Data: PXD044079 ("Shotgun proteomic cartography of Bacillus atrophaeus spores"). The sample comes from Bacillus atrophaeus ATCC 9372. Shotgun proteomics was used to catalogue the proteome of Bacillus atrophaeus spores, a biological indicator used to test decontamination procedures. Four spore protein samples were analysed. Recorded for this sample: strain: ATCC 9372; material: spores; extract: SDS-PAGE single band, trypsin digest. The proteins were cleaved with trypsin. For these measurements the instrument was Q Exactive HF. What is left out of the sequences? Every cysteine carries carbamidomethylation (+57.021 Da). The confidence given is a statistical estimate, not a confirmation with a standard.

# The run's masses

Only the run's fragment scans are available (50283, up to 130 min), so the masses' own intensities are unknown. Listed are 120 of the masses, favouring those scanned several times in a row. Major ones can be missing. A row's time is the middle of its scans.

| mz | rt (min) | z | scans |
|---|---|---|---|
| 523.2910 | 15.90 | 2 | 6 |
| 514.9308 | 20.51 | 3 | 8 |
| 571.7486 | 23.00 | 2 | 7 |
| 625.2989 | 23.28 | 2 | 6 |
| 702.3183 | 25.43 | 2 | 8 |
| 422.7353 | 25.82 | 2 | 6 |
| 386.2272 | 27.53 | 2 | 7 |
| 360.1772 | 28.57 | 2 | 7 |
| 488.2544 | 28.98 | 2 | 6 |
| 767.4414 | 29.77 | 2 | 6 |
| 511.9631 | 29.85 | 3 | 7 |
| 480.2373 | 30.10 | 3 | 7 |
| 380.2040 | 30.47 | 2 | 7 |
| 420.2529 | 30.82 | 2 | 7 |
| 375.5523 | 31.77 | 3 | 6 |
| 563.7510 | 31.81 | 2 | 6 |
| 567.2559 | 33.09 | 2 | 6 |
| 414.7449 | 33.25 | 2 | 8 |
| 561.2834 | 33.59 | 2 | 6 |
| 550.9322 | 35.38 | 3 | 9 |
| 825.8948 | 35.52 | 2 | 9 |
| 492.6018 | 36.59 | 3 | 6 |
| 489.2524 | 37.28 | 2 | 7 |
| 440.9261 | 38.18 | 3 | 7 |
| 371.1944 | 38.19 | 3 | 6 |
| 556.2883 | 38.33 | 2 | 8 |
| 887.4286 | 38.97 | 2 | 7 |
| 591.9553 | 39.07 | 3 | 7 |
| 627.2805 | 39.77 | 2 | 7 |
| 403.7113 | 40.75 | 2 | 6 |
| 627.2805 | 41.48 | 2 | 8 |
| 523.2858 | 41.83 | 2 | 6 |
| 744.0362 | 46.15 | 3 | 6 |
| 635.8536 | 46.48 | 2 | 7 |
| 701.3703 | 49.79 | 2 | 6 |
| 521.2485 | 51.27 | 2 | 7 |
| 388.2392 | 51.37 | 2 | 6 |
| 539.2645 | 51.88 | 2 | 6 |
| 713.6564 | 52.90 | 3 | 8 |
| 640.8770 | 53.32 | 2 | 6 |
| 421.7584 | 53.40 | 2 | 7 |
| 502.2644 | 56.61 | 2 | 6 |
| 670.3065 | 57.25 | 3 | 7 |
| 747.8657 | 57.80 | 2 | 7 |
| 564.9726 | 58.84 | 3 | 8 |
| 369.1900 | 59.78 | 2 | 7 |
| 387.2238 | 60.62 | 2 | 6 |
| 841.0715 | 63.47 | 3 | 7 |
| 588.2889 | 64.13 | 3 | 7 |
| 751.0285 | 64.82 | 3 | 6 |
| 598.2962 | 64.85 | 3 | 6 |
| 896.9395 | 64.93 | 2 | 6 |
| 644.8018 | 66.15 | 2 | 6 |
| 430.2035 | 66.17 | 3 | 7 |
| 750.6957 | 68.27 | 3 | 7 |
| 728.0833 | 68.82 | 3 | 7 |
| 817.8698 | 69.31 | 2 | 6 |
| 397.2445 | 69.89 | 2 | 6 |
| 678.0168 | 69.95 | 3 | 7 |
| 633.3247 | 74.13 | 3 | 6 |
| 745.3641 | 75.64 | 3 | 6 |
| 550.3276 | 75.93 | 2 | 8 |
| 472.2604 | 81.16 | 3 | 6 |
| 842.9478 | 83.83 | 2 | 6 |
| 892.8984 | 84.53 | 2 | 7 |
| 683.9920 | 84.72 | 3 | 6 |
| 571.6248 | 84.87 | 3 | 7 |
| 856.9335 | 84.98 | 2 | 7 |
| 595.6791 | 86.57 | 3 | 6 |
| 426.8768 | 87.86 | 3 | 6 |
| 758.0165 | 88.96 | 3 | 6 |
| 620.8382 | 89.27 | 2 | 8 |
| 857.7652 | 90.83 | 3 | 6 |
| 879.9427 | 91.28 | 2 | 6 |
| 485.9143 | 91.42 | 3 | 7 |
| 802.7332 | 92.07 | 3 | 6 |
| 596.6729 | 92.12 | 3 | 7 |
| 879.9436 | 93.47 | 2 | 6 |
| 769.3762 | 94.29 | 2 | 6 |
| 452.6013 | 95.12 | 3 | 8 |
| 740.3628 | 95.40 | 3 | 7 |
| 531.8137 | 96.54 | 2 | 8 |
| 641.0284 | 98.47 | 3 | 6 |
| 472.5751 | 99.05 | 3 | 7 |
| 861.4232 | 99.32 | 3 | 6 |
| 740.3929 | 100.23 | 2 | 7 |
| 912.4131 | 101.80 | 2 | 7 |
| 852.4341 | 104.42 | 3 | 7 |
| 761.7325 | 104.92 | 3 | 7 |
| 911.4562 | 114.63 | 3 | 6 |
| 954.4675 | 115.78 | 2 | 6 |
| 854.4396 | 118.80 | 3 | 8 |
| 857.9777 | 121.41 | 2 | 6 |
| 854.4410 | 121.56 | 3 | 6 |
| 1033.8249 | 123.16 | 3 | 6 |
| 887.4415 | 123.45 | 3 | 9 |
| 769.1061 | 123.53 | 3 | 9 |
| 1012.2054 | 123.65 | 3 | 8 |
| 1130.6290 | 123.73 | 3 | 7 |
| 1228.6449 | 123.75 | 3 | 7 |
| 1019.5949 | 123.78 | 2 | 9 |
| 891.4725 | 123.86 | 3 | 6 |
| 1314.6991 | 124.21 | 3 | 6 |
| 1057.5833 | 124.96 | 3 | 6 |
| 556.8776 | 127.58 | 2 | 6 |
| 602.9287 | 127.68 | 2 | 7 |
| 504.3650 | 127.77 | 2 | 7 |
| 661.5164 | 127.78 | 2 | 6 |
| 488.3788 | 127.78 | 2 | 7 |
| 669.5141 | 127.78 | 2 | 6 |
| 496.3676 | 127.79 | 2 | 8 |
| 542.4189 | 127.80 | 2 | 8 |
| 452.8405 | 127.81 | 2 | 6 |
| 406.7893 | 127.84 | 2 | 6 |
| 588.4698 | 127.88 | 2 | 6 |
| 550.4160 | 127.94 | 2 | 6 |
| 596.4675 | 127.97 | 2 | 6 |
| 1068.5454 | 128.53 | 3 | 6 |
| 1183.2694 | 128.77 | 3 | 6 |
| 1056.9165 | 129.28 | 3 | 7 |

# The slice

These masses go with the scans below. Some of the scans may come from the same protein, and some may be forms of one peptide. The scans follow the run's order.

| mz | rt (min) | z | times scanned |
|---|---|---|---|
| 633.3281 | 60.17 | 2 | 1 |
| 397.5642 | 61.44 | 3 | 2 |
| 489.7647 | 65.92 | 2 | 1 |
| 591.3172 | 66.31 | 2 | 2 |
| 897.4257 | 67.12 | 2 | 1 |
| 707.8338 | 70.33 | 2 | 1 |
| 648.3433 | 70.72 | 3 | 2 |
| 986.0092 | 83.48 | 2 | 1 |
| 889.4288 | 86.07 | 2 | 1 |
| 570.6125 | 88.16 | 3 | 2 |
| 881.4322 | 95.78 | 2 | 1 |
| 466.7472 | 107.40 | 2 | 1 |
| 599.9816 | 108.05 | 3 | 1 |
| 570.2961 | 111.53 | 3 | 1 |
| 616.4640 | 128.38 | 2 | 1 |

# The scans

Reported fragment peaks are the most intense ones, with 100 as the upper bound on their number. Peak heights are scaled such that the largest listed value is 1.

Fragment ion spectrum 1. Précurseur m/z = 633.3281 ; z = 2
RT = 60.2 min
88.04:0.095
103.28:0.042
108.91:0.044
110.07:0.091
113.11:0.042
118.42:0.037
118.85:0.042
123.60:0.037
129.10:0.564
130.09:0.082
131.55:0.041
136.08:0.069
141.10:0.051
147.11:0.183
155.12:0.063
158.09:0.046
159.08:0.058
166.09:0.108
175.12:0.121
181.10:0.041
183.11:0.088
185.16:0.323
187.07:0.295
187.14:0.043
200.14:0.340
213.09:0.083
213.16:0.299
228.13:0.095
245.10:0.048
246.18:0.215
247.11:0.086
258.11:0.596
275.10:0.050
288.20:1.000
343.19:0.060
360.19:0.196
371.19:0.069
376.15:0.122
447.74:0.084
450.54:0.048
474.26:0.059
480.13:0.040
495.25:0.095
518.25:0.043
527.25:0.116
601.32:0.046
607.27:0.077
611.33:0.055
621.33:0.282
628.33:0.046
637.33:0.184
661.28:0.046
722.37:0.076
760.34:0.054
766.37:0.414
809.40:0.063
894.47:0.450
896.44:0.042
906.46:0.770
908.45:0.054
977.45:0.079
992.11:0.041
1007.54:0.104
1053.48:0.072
Match: IVM(ox)PSTPYDVK - 99%
Source protein: Branched-chain alpha-keto acid dehydrogenase E1 subunit (BATR1942_10325, A0ABM5LYK0)
Peak labels: 88.04 [Imm-D] | 129.10 [y1-H2O] | 130.09 [y1-NH3] | 136.08 [Imm-Y] | 147.11 [y1] | 185.16 [a2] | 213.16 [b2] | 246.18 [y2] | 343.19 [y3-H2O] | 360.19 [b3] | 376.15 [int(PYD)] | 495.25 [y9-CH4SO++] | 518.25 [y9-H2O++] | 527.25 [y9++] | 601.32 [precursor-CH4SO++] | 621.33 [y5] | 661.28 [int(PSTPYD)] | 722.37 [y6] | 809.40 [y7] | 906.46 [y8] | 1053.48 [y9]
Probably mixed in: DAAIKEYADLR (2+, m/z 632.83): 175.12 [y1] | 187.07 [b2] | 258.11 [b3] | 288.20 [y2] | 371.19 [b4] | 474.26 [y4] | 628.33 [b6] | 637.33 [y5] | 766.37 [y6] | 894.47 [y7] | 977.45 [b9] | 1007.54 [y8]

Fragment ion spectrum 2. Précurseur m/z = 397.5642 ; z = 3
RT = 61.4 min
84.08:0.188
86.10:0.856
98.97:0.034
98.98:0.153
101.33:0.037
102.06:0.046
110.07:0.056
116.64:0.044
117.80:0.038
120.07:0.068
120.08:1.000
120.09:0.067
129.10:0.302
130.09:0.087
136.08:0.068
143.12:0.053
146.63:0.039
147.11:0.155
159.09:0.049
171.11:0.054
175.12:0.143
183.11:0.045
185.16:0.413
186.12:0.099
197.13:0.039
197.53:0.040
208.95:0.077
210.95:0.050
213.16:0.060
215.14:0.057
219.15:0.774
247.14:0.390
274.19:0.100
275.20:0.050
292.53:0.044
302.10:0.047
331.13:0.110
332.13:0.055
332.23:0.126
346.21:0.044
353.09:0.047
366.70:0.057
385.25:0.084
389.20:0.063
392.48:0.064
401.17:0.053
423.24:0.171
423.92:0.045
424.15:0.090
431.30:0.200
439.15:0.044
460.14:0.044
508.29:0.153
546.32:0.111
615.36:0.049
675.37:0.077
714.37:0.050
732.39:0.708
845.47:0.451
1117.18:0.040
Match: VFVLGEDVGKK - 99%
Source protein: Branched-chain alpha-keto acid dehydrogenase E1 subunit (BATR1942_10325, A0ABM5LYK0)
Peak labels: 84.08 [Imm-K-NH3] | 86.10 [Imm-L/I] | 102.06 [Imm-E] | 120.08 [Imm-F] | 129.10 [y1-H2O] | 130.09 [y1-NH3] | 143.12 [int(LG-CO)] | 147.11 [y1] | 171.11 [int(LG)] | 185.16 [int(VL-CO)] | 186.12 [int(GK)] | 213.16 [int(VL)] | 219.15 [a2] | 247.14 [b2] | 275.20 [y2] | 302.10 [int(GED)] | 332.23 [y3] | 346.21 [b3] | 366.70 [y7++] | 401.17 [int(GEDV)] | 423.24 [y8++] | 431.30 [y4] | 546.32 [y5] | 675.37 [y6] | 714.37 [y7-H2O] | 732.39 [y7] | 845.47 [y8]

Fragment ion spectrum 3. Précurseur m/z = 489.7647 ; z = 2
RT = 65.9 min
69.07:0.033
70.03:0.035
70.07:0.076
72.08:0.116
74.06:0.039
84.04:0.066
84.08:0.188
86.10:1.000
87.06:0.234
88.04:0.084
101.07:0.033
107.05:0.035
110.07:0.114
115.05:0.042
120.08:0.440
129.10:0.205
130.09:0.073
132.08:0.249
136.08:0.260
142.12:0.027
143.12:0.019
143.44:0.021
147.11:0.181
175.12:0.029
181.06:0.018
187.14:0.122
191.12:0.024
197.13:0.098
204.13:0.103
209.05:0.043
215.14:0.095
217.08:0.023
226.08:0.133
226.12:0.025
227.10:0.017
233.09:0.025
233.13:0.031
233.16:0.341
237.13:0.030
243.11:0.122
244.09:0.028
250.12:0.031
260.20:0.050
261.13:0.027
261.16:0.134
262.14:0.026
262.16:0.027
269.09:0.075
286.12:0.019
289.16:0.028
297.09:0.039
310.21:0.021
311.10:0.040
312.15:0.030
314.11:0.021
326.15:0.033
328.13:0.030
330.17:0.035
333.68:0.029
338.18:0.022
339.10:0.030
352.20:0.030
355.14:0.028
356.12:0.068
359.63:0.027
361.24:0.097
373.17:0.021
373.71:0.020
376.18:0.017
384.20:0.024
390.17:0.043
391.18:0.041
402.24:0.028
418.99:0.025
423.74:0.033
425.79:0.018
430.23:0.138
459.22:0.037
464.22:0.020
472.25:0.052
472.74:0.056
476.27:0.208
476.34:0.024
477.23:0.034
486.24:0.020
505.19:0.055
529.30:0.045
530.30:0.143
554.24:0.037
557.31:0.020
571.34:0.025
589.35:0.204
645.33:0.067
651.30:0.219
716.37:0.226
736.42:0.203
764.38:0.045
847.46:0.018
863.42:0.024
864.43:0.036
Match: NQFIDTIK - 99%
Source protein: DinB-like domain-containing protein (BATR1942_00360, A0ABN3Z8P8)
Peak labels: 74.06 [Imm-T] | 84.04 [Imm-Q-NH3] | 84.08 [Imm-K-NH3] | 86.10 [Imm-L/I] | 87.06 [a1] | 88.04 [Imm-D] | 101.07 [Imm-Q] | 120.08 [Imm-F] | 129.10 [y1-H2O] | 130.09 [y1-NH3] | 147.11 [y1] | 226.08 [b2-NH3] | 243.11 [b2] | 260.20 [y2] | 312.15 [int(IDT-H2O)] | 330.17 [int(IDT)] | 361.24 [y3] | 376.18 [int(FID)] | 390.17 [b3] | 423.74 [y7-H2O++] | 476.27 [y4] | 571.34 [y5-H2O] | 589.35 [y5] | 736.42 [y6]

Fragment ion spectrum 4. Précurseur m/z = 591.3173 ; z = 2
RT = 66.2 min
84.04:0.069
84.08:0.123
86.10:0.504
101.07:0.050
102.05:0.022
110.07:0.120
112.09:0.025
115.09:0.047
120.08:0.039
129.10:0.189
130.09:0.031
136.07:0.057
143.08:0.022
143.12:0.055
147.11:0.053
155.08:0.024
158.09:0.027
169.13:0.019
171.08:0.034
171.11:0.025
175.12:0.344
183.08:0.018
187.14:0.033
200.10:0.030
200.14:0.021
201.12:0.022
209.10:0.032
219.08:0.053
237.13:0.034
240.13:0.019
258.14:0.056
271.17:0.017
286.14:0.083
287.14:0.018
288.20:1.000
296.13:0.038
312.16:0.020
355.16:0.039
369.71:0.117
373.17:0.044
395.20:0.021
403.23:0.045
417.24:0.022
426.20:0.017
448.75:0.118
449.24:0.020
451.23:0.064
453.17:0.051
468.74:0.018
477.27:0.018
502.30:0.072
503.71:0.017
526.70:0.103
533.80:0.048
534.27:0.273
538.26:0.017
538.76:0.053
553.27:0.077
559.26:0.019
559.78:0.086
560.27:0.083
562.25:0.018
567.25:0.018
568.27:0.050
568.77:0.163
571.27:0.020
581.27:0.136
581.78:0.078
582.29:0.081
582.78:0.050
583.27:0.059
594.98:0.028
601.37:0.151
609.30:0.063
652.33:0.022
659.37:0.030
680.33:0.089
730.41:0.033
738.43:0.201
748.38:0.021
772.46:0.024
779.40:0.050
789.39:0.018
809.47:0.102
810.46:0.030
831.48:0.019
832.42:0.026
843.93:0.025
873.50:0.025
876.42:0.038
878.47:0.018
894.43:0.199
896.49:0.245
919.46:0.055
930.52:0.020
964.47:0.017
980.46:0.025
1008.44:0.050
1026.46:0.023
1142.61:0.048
Match: DGISAHVVDLR - 99%
Source protein: Branched-chain alpha-keto acid dehydrogenase E1 subunit (BATR1942_10325, A0ABM5LYK0)
Peak labels: 86.10 [Imm-L/I] | 110.07 [Imm-H] | 112.09 [Imm-R-NH3] | 143.12 [int(GI-CO)] | 158.09 [y1-NH3] | 171.11 [int(GI)] | 175.12 [y1] | 201.12 [int(IS)] | 209.10 [int(AH)] | 237.13 [int(HV)] | 258.14 [a3] | 271.17 [y2-NH3] | 286.14 [b3] | 288.20 [y2] | 296.13 [int(SAH)] | 355.16 [b4-H2O] | 369.71 [y6++] | 373.17 [b4] | 395.20 [int(SAHV)] | 403.23 [y3] | 426.20 [b5-H2O] | 448.75 [y8++] | 502.30 [y4] | 533.80 [y10++] | 581.27 [b6] | 601.37 [y5] | 680.33 [b7] | 738.43 [y6] | 779.40 [b8] | 809.47 [y7] | 876.42 [b9-H2O] | 878.47 [y8-H2O] | 894.43 [b9] | 896.49 [y8]

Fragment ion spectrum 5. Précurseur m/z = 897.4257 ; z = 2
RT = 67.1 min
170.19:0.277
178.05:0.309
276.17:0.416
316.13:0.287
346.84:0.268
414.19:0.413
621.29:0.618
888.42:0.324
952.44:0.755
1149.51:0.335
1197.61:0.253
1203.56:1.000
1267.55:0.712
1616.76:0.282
Match: LAGADVPAM(ox)PYAPTM(ox)EK - 60% / something else - 40%
Source protein: Branched-chain alpha-keto acid dehydrogenase E1 subunit (BATR1942_10325, A0ABM5LYK0), if the peptide is right
Peak labels: 316.13 [int(PAM(ox))] | 621.29 [y5] | 888.42 [precursor-H2O++] | 952.44 [y8] | 1267.55 [y11] | 1616.76 [y16-CH4SO]

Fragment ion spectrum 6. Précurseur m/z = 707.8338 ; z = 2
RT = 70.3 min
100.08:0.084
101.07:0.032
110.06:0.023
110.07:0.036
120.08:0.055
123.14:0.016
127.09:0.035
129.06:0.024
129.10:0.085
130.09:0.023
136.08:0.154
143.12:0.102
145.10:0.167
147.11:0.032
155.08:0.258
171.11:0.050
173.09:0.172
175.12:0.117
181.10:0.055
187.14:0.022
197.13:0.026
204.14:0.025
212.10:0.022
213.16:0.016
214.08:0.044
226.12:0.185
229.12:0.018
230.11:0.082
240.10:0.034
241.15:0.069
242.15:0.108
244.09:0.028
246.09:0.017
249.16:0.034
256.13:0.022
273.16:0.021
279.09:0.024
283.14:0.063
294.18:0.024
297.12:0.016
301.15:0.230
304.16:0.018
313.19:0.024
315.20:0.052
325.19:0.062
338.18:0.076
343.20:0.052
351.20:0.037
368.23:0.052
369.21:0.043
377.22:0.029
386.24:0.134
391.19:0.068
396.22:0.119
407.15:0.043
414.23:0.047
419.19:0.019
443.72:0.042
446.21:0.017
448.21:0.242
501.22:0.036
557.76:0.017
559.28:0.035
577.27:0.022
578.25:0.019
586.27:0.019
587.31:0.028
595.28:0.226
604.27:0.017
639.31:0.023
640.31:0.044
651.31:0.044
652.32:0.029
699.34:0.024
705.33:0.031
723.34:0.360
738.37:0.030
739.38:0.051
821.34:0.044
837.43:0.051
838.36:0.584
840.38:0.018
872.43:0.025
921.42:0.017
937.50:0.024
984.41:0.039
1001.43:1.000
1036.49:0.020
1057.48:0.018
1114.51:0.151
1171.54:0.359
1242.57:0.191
Match: ATAGLYDQFGSER - 99%
Source protein: Branched-chain alpha-keto acid dehydrogenase E1 subunit (BATR1942_10325, A0ABM5LYK0)
Peak labels: 101.07 [Imm-Q] | 120.08 [Imm-F] | 129.06 [int(AG)] | 136.08 [Imm-Y] | 143.12 [int(GL-CO)] | 145.10 [a2] | 155.08 [b2-H2O] | 171.11 [int(GL)] | 173.09 [b2] | 175.12 [y1] | 212.10 [int(TAG-H2O)] | 226.12 [b3-H2O] | 230.11 [int(TAG)] | 242.15 [int(AGL)] | 244.09 [int(DQ)] | 273.16 [a4] | 279.09 [int(YD)] | 283.14 [b4-H2O] | 301.15 [b4] | 304.16 [y2] | 343.20 [int(TAGL)] | 386.24 [a5] | 391.19 [y3] | 396.22 [b5-H2O] | 407.15 [int(YDQ)] | 414.23 [b5] | 448.21 [y4] | 501.22 [y8++] | 557.76 [y9++] | 559.28 [b6-H2O] | 577.27 [y5-H2O] | 578.25 [y5-NH3] | 586.27 [y10++] | 595.28 [y5] | 705.33 [y6-H2O] | 723.34 [y6] | 821.34 [y7-NH3] | 838.36 [y7] | 984.41 [y8-NH3] | 1001.43 [y8] | 1114.51 [y9] | 1171.54 [y10] | 1242.57 [y11]

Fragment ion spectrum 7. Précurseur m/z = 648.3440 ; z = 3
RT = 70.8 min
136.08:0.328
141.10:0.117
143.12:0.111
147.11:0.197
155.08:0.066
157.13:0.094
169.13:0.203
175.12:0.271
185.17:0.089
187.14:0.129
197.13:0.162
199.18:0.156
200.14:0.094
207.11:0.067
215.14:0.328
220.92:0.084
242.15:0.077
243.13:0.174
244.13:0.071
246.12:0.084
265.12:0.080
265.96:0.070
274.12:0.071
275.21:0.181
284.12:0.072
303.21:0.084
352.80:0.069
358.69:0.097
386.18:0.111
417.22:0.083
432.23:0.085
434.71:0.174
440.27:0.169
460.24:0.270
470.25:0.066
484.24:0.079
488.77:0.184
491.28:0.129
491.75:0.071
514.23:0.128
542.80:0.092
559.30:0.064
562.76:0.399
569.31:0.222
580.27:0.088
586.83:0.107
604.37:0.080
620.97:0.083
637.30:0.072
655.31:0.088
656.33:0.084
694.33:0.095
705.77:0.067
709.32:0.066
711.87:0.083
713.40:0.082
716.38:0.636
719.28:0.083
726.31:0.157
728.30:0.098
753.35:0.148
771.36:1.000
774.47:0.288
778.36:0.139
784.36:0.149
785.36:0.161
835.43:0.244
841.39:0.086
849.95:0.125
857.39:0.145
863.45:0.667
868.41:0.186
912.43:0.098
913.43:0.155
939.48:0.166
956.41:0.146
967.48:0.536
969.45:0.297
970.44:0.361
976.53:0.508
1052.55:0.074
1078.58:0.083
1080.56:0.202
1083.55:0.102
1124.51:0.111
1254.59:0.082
Match: AAIRDEDPVLFFEHKR - 99%
Source protein: Branched-chain alpha-keto acid dehydrogenase E1 subunit (BATR1942_10325, A0ABM5LYK0)
Peak labels: 169.13 [int(PV-CO)] | 175.12 [y1] | 197.13 [int(PV)] | 303.21 [y2] | 358.69 [y5++] | 386.18 [b7++] | 432.23 [y6++] | 434.71 [b8++] | 440.27 [y3] | 484.24 [b9++] | 488.77 [y7++] | 569.31 [y4] | 586.83 [y9++] | 656.33 [b6] | 716.38 [y5] | 753.35 [b7-H2O] | 771.36 [b7] | 835.43 [y13-H2O++] | 863.45 [y6] | 868.41 [b8] | 939.48 [a9] | 967.48 [b9] | 976.53 [y7] | 1080.56 [b10]

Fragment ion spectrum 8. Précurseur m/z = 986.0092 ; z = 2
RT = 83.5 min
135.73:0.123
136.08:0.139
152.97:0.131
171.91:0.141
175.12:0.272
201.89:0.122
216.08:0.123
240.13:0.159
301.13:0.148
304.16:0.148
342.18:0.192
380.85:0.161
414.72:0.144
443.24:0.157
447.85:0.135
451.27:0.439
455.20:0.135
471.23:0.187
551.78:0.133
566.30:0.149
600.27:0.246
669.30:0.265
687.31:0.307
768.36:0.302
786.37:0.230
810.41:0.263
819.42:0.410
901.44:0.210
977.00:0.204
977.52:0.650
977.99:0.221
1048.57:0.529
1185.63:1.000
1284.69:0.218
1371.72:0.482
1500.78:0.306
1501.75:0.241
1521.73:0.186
Match: VAYHESVHAGQLLDYLR - 99%
Source protein: DinB-like domain-containing protein (BATR1942_00360, A0ABN3Z8P8)
Peak labels: 136.08 [Imm-Y] | 175.12 [y1] | 301.13 [int(YH)] | 443.24 [a4] | 451.27 [y3] | 471.23 [b4] | 566.30 [y4] | 600.27 [b5] | 669.30 [b6-H2O] | 687.31 [b6] | 768.36 [b7-H2O] | 786.37 [b7] | 810.41 [y14-H2O++] | 819.42 [y14++] | 977.00 [precursor-H2O++] | 1048.57 [y9] | 1185.63 [y10] | 1284.69 [y11] | 1371.72 [y12] | 1500.78 [y13]

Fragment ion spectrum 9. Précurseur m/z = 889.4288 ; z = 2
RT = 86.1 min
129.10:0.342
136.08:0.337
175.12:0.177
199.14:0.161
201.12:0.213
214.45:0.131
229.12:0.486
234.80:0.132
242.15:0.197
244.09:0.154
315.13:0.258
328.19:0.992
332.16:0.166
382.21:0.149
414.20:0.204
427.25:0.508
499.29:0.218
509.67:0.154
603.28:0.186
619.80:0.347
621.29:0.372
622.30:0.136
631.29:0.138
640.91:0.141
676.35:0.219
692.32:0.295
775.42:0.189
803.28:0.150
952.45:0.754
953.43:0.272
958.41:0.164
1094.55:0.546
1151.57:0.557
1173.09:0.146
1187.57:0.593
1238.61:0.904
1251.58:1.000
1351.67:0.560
Match: LAGADVPAMPYAPTM(ox)EK - 90%
Source protein: Branched-chain alpha-keto acid dehydrogenase E1 subunit (BATR1942_10325, A0ABM5LYK0)
Peak labels: 129.10 [y1-H2O] | 136.08 [Imm-Y] | 242.15 [b3] | 244.09 [int(GAD)] | 315.13 [int(AGAD)] | 332.16 [int(PYA)] | 603.28 [y5-H2O] | 621.29 [y5] | 631.29 [int(PAMPYA)] | 692.32 [y6] | 952.45 [y8] | 1187.57 [y11-CH4SO] | 1251.58 [y11]

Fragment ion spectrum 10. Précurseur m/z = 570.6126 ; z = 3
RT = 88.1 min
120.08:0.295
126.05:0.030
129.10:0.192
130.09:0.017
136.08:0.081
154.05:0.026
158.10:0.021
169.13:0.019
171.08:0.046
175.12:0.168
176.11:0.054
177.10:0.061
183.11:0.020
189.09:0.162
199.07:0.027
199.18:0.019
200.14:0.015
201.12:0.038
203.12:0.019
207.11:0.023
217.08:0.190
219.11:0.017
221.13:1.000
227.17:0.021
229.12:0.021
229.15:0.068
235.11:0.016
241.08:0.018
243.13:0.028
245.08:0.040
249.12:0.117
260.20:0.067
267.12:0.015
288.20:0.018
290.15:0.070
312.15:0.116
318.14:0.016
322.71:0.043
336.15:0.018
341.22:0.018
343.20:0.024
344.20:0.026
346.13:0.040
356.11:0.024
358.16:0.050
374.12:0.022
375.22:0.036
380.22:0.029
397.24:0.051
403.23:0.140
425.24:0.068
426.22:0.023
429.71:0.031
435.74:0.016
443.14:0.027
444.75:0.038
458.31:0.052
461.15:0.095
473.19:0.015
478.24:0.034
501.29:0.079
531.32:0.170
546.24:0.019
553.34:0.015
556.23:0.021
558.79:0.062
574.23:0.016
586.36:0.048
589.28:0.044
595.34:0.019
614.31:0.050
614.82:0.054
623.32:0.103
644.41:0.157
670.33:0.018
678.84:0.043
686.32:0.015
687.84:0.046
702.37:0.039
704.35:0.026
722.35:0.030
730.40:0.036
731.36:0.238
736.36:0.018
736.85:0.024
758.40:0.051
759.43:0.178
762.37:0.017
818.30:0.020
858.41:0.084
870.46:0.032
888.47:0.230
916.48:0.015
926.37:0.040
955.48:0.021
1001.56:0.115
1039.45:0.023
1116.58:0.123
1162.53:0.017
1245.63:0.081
Match: TFSEEDLEDIKIDR - 99%
Source protein: DinB-like domain-containing protein (BATR1942_00360, A0ABN3Z8P8)
Peak labels: 120.08 [Imm-F] | 175.12 [y1] | 189.09 [int(SE-CO)] | 199.07 [int(SE-H2O)] | 201.12 [int(DL-CO)] | 207.11 [int(FS-CO)] | 217.08 [int(SE)] | 221.13 [a2] | 229.12 [int(DL)] | 235.11 [int(FS)] | 243.13 [int(LE)] | 245.08 [int(ED)] | 249.12 [b2] | 290.15 [y2] | 318.14 [b3-H2O] | 322.71 [y5++] | 336.15 [b3] | 346.13 [int(SEE)] | 356.11 [int(EED-H2O)] | 358.16 [int(EDL)] | 374.12 [int(EED)] | 380.22 [y6++] | 403.23 [y3] | 435.74 [y7-H2O++] | 444.75 [y7++] | 461.15 [int(SEED)] | 501.29 [y8++] | 531.32 [y4] | 558.79 [y9++] | 614.31 [y10-H2O++] | 614.82 [y10-H2O++ isotope] | 623.32 [y10++] | 644.41 [y5] | 678.84 [y11-H2O++] | 687.84 [y11++] | 722.35 [y12-H2O++] | 731.36 [y12++] | 759.43 [y6] | 870.46 [y7-H2O] | 888.47 [y7] | 1001.56 [y8] | 1116.58 [y9] | 1245.63 [y10]

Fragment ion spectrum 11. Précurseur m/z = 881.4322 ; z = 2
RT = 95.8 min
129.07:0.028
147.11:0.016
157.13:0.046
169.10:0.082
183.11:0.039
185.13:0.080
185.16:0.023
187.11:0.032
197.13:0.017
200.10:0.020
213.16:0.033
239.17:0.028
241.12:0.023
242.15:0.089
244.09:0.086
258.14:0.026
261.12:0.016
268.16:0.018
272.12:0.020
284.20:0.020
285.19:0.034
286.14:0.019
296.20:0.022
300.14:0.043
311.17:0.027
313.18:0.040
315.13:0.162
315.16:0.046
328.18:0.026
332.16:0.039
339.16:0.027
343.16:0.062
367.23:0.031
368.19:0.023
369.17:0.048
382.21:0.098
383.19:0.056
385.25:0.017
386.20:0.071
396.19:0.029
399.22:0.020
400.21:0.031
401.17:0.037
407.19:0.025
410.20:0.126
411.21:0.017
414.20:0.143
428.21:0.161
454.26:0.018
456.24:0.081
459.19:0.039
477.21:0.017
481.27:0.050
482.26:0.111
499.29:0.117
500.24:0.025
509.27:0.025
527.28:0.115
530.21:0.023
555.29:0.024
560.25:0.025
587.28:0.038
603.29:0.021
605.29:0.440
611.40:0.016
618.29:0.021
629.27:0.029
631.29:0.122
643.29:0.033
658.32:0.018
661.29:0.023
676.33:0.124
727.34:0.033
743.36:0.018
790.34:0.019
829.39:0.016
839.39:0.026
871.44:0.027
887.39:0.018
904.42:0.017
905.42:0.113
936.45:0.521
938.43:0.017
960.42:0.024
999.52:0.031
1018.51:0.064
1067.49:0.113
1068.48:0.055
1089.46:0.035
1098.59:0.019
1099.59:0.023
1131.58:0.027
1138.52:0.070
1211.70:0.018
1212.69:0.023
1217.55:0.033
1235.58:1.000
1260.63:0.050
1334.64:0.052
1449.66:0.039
Compared with scan 9, the neutral mass is about 15.99 Da lighter. The peaks in common include scan 9's b3. Moved by the same mass: scan 9's y5 to 605.29, y6 to 676.33, y8 to 936.45, y11 to 1235.58.
Match: LAGADVPAMPYAPTMEK - 99%
Source protein: Branched-chain alpha-keto acid dehydrogenase E1 subunit (BATR1942_10325, A0ABM5LYK0)
Peak labels: 129.07 [int(AG)] | 147.11 [y1] | 157.13 [a2] | 169.10 [int(PA)] | 185.13 [b2] | 197.13 [int(VP)] | 200.10 [int(AGA)] | 242.15 [b3] | 244.09 [int(GAD)] | 258.14 [y2-H2O] | 261.12 [int(PY)] | 268.16 [int(VPA)] | 285.19 [a4] | 286.14 [int(ADV)] | 300.14 [int(PAM)] | 313.18 [b4] | 315.13 [int(AGAD)] | 332.16 [int(PYA)] | 343.16 [int(GADV)] | 383.19 [int(ADVP)] | 400.21 [a5] | 407.19 [y3] | 410.20 [b5-H2O] | 428.21 [b5] | 459.19 [int(PTME)] | 499.29 [a6] | 509.27 [b6-H2O] | 527.28 [b6] | 560.25 [int(PAMPY)] | 587.28 [y5-H2O] | 605.29 [y5] | 618.29 [y11++] | 631.29 [int(PAMPYA)] | 658.32 [y6-H2O] | 676.33 [y6] | 839.39 [y7] | 936.45 [y8] | 1067.49 [y9] | 1138.52 [y10] | 1217.55 [y11-H2O] | 1235.58 [y11] | 1334.64 [y12] | 1449.66 [y13]

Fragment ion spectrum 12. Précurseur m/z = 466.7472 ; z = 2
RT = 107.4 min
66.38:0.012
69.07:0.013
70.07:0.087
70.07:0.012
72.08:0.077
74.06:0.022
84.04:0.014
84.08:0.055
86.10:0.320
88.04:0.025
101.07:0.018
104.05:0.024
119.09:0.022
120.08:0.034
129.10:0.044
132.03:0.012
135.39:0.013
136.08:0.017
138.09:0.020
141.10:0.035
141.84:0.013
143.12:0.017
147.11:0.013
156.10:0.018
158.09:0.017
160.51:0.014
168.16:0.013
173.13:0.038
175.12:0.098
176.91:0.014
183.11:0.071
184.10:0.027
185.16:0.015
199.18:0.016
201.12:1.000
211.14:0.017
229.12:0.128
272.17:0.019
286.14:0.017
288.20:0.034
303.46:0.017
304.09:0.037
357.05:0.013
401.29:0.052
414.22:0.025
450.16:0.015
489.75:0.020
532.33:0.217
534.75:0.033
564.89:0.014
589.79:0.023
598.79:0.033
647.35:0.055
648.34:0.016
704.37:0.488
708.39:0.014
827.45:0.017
Match: DLGDMLLR - 99%
Source protein: DinB-like domain-containing protein (BATR1942_00360, A0ABN3Z8P8)
Peak labels: 86.10 [Imm-L/I] | 88.04 [a1] | 104.05 [Imm-M] | 158.09 [y1-NH3] | 175.12 [y1] | 201.12 [a2] | 229.12 [b2] | 286.14 [b3] | 288.20 [y2] | 304.09 [int(GDM)] | 401.29 [y3] | 532.33 [y4] | 647.35 [y5] | 704.37 [y6]

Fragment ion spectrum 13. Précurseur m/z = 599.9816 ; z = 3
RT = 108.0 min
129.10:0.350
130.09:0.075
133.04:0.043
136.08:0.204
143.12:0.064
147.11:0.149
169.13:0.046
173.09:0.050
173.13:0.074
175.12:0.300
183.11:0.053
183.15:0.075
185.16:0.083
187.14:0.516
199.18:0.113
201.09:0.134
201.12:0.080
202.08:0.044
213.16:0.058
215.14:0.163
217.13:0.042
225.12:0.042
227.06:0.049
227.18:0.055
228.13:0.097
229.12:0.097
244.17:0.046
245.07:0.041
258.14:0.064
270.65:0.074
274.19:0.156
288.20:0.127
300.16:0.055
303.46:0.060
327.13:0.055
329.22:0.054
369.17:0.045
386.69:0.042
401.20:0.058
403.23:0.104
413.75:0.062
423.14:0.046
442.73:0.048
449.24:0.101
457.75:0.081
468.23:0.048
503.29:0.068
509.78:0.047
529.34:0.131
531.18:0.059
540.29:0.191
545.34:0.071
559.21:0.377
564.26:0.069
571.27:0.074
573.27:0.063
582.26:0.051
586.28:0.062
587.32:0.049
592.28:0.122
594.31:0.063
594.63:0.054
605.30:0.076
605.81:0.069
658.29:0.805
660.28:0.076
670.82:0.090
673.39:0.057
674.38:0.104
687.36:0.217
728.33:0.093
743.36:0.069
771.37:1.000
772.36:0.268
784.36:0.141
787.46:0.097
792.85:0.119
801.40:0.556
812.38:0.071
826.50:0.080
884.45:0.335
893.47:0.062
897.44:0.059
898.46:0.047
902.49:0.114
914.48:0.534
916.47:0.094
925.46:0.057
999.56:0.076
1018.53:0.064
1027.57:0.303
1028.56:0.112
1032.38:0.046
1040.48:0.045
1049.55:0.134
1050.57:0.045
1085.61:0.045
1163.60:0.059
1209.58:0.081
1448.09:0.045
Match: M(ox)NSID(-h2o)VIILNFHEVR - 55% / M(ox)NS(-h2o)IDVIILNFHEVR - 30%
The doubt is over which residue is modified.
Source protein: DinB-like domain-containing protein (BATR1942_00360, A0ABN3Z8P8)
Peak labels under the best match: 173.13 [int(SI-CO)] | 175.12 [y1] | 183.11 [int(SI-H2O)] | 185.16 [int(VI-CO)] | 199.18 [int(II-CO)] | 201.12 [int(SI)] | 202.08 [int(NS)] | 213.16 [int(VI)] | 227.18 [int(II)] | 228.13 [int(LN)] | 229.12 [int(EV)] | 270.65 [y4++] | 274.19 [y2] | 401.20 [y6++] | 403.23 [y3] | 449.24 [y7-NH3++] | 457.75 [y7++] | 540.29 [y4] | 559.21 [b5] | 594.31 [precursor-NH3+++] | 658.29 [b6] | 687.36 [y5] | 771.37 [b7] | 784.36 [y6-NH3] | 801.40 [y6] | 884.45 [b8] | 914.48 [y7] | 1027.57 [y8]

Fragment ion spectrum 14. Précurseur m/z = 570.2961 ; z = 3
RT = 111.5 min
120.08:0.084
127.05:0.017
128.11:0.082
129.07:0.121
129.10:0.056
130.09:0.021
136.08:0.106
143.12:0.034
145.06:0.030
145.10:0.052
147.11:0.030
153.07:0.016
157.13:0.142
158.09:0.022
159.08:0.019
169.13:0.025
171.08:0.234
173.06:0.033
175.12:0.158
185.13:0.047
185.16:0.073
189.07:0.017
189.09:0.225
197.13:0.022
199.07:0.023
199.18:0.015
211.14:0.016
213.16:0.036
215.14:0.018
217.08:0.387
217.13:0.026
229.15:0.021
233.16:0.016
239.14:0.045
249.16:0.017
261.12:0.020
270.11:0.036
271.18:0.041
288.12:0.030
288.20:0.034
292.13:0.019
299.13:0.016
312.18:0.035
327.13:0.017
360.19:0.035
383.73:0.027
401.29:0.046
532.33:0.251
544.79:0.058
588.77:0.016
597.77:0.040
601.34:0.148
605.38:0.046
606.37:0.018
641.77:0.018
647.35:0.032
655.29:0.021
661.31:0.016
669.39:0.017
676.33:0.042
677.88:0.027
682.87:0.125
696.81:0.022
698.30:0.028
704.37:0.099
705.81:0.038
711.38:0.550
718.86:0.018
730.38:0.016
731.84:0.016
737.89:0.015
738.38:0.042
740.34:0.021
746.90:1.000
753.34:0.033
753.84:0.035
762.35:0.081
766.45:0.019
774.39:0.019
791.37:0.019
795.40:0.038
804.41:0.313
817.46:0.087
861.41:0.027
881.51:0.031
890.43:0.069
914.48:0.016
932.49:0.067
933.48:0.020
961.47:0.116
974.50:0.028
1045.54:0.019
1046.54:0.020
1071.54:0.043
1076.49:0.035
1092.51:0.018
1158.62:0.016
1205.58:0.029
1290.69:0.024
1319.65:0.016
Relative to scan 12, the neutral mass is about 776.39 Da heavier. Shared peaks include scan 12's y1, y2, y3, y4, y5 and y6.
Match: TDAGYIRDLGDMLLR - 99%
Source protein: DinB-like domain-containing protein (BATR1942_00360, A0ABN3Z8P8)
Peak labels: 129.07 [int(AG)] | 136.08 [Imm-Y] | 145.06 [int(GD-CO)] | 158.09 [y1-NH3] | 173.06 [int(GD)] | 175.12 [y1] | 189.09 [a2] | 199.07 [b2-H2O] | 217.08 [b2] | 270.11 [b3-H2O] | 271.18 [y2-NH3] | 288.12 [b3] | 288.20 [y2] | 327.13 [b4-H2O] | 401.29 [y3] | 532.33 [y4] | 544.79 [y9++] | 601.34 [y10++] | 647.35 [y5] | 682.87 [y11++] | 704.37 [y6] | 711.38 [y12++] | 737.89 [y13-H2O++] | 738.38 [y13-NH3++] | 746.90 [y13++] | 795.40 [y14-H2O++] | 804.41 [y14++] | 817.46 [y7] | 914.48 [y8-H2O] | 932.49 [y8]

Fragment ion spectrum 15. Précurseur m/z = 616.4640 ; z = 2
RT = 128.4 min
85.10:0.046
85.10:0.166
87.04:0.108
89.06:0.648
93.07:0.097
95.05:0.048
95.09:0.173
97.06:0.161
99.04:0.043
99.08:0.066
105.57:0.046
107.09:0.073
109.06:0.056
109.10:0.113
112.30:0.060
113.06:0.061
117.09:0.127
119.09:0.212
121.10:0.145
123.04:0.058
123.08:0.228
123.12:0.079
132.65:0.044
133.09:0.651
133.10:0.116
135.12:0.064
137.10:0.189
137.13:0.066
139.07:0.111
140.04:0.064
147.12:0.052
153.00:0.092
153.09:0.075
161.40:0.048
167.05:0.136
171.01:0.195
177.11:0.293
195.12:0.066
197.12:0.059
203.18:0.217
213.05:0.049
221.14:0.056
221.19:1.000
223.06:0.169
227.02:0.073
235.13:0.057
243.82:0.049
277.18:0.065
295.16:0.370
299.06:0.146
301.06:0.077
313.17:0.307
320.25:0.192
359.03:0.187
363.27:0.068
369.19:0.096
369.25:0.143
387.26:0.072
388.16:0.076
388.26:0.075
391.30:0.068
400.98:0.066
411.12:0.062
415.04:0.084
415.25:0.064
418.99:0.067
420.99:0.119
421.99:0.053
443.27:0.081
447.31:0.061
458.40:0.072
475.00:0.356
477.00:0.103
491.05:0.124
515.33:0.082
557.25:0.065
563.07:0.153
Match: no confident match

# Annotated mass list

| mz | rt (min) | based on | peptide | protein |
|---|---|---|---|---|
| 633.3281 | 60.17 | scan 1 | IVM(ox)PSTPYDVK | Branched-chain alpha-keto acid dehydrogenase E1 subunit (A0ABM5LYK0) |
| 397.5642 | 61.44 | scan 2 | VFVLGEDVGKK | Branched-chain alpha-keto acid dehydrogenase E1 subunit (A0ABM5LYK0) |
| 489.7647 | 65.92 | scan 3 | NQFIDTIK | DinB-like domain-containing protein (A0ABN3Z8P8) |
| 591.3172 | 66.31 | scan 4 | DGISAHVVDLR | Branched-chain alpha-keto acid dehydrogenase E1 subunit (A0ABM5LYK0) |
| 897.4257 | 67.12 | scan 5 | LAGADVPAM(ox)PYAPTM(ox)EK (uncertain) | Branched-chain alpha-keto acid dehydrogenase E1 subunit (A0ABM5LYK0), if the peptide is right |
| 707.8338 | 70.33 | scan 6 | ATAGLYDQFGSER | Branched-chain alpha-keto acid dehydrogenase E1 subunit (A0ABM5LYK0) |
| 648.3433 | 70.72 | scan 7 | AAIRDEDPVLFFEHKR | Branched-chain alpha-keto acid dehydrogenase E1 subunit (A0ABM5LYK0) |
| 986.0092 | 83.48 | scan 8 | VAYHESVHAGQLLDYLR | DinB-like domain-containing protein (A0ABN3Z8P8) |
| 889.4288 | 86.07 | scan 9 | LAGADVPAMPYAPTM(ox)EK | Branched-chain alpha-keto acid dehydrogenase E1 subunit (A0ABM5LYK0) |
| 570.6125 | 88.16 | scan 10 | TFSEEDLEDIKIDR | DinB-like domain-containing protein (A0ABN3Z8P8) |
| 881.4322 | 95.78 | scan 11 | LAGADVPAMPYAPTMEK | Branched-chain alpha-keto acid dehydrogenase E1 subunit (A0ABM5LYK0) |
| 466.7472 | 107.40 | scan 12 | DLGDMLLR | DinB-like domain-containing protein (A0ABN3Z8P8) |
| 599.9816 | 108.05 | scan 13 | M(ox)NSID(-h2o)VIILNFHEVR (site uncertain) | DinB-like domain-containing protein (A0ABN3Z8P8) |
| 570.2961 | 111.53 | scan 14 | TDAGYIRDLGDMLLR | DinB-like domain-containing protein (A0ABN3Z8P8) |
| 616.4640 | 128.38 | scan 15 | unassigned | - |

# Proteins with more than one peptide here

- Scans 1, 2, 4, 6, 7, 9 and 11: 6 peptides of Branched-chain alpha-keto acid dehydrogenase E1 subunit (BATR1942_10325, A0ABM5LYK0). These scans cover residues 24-34, 40-52, 145-155, 160-175, 227-237 and 292-308 of its 327 residues. Scan 5 may belong here too.
- Scans 3, 8, 10, 12, 13 and 14: 6 peptides of DinB-like domain-containing protein (BATR1942_00360, A0ABN3Z8P8). These scans cover residues 1-15 and 92-145 of its 156 residues.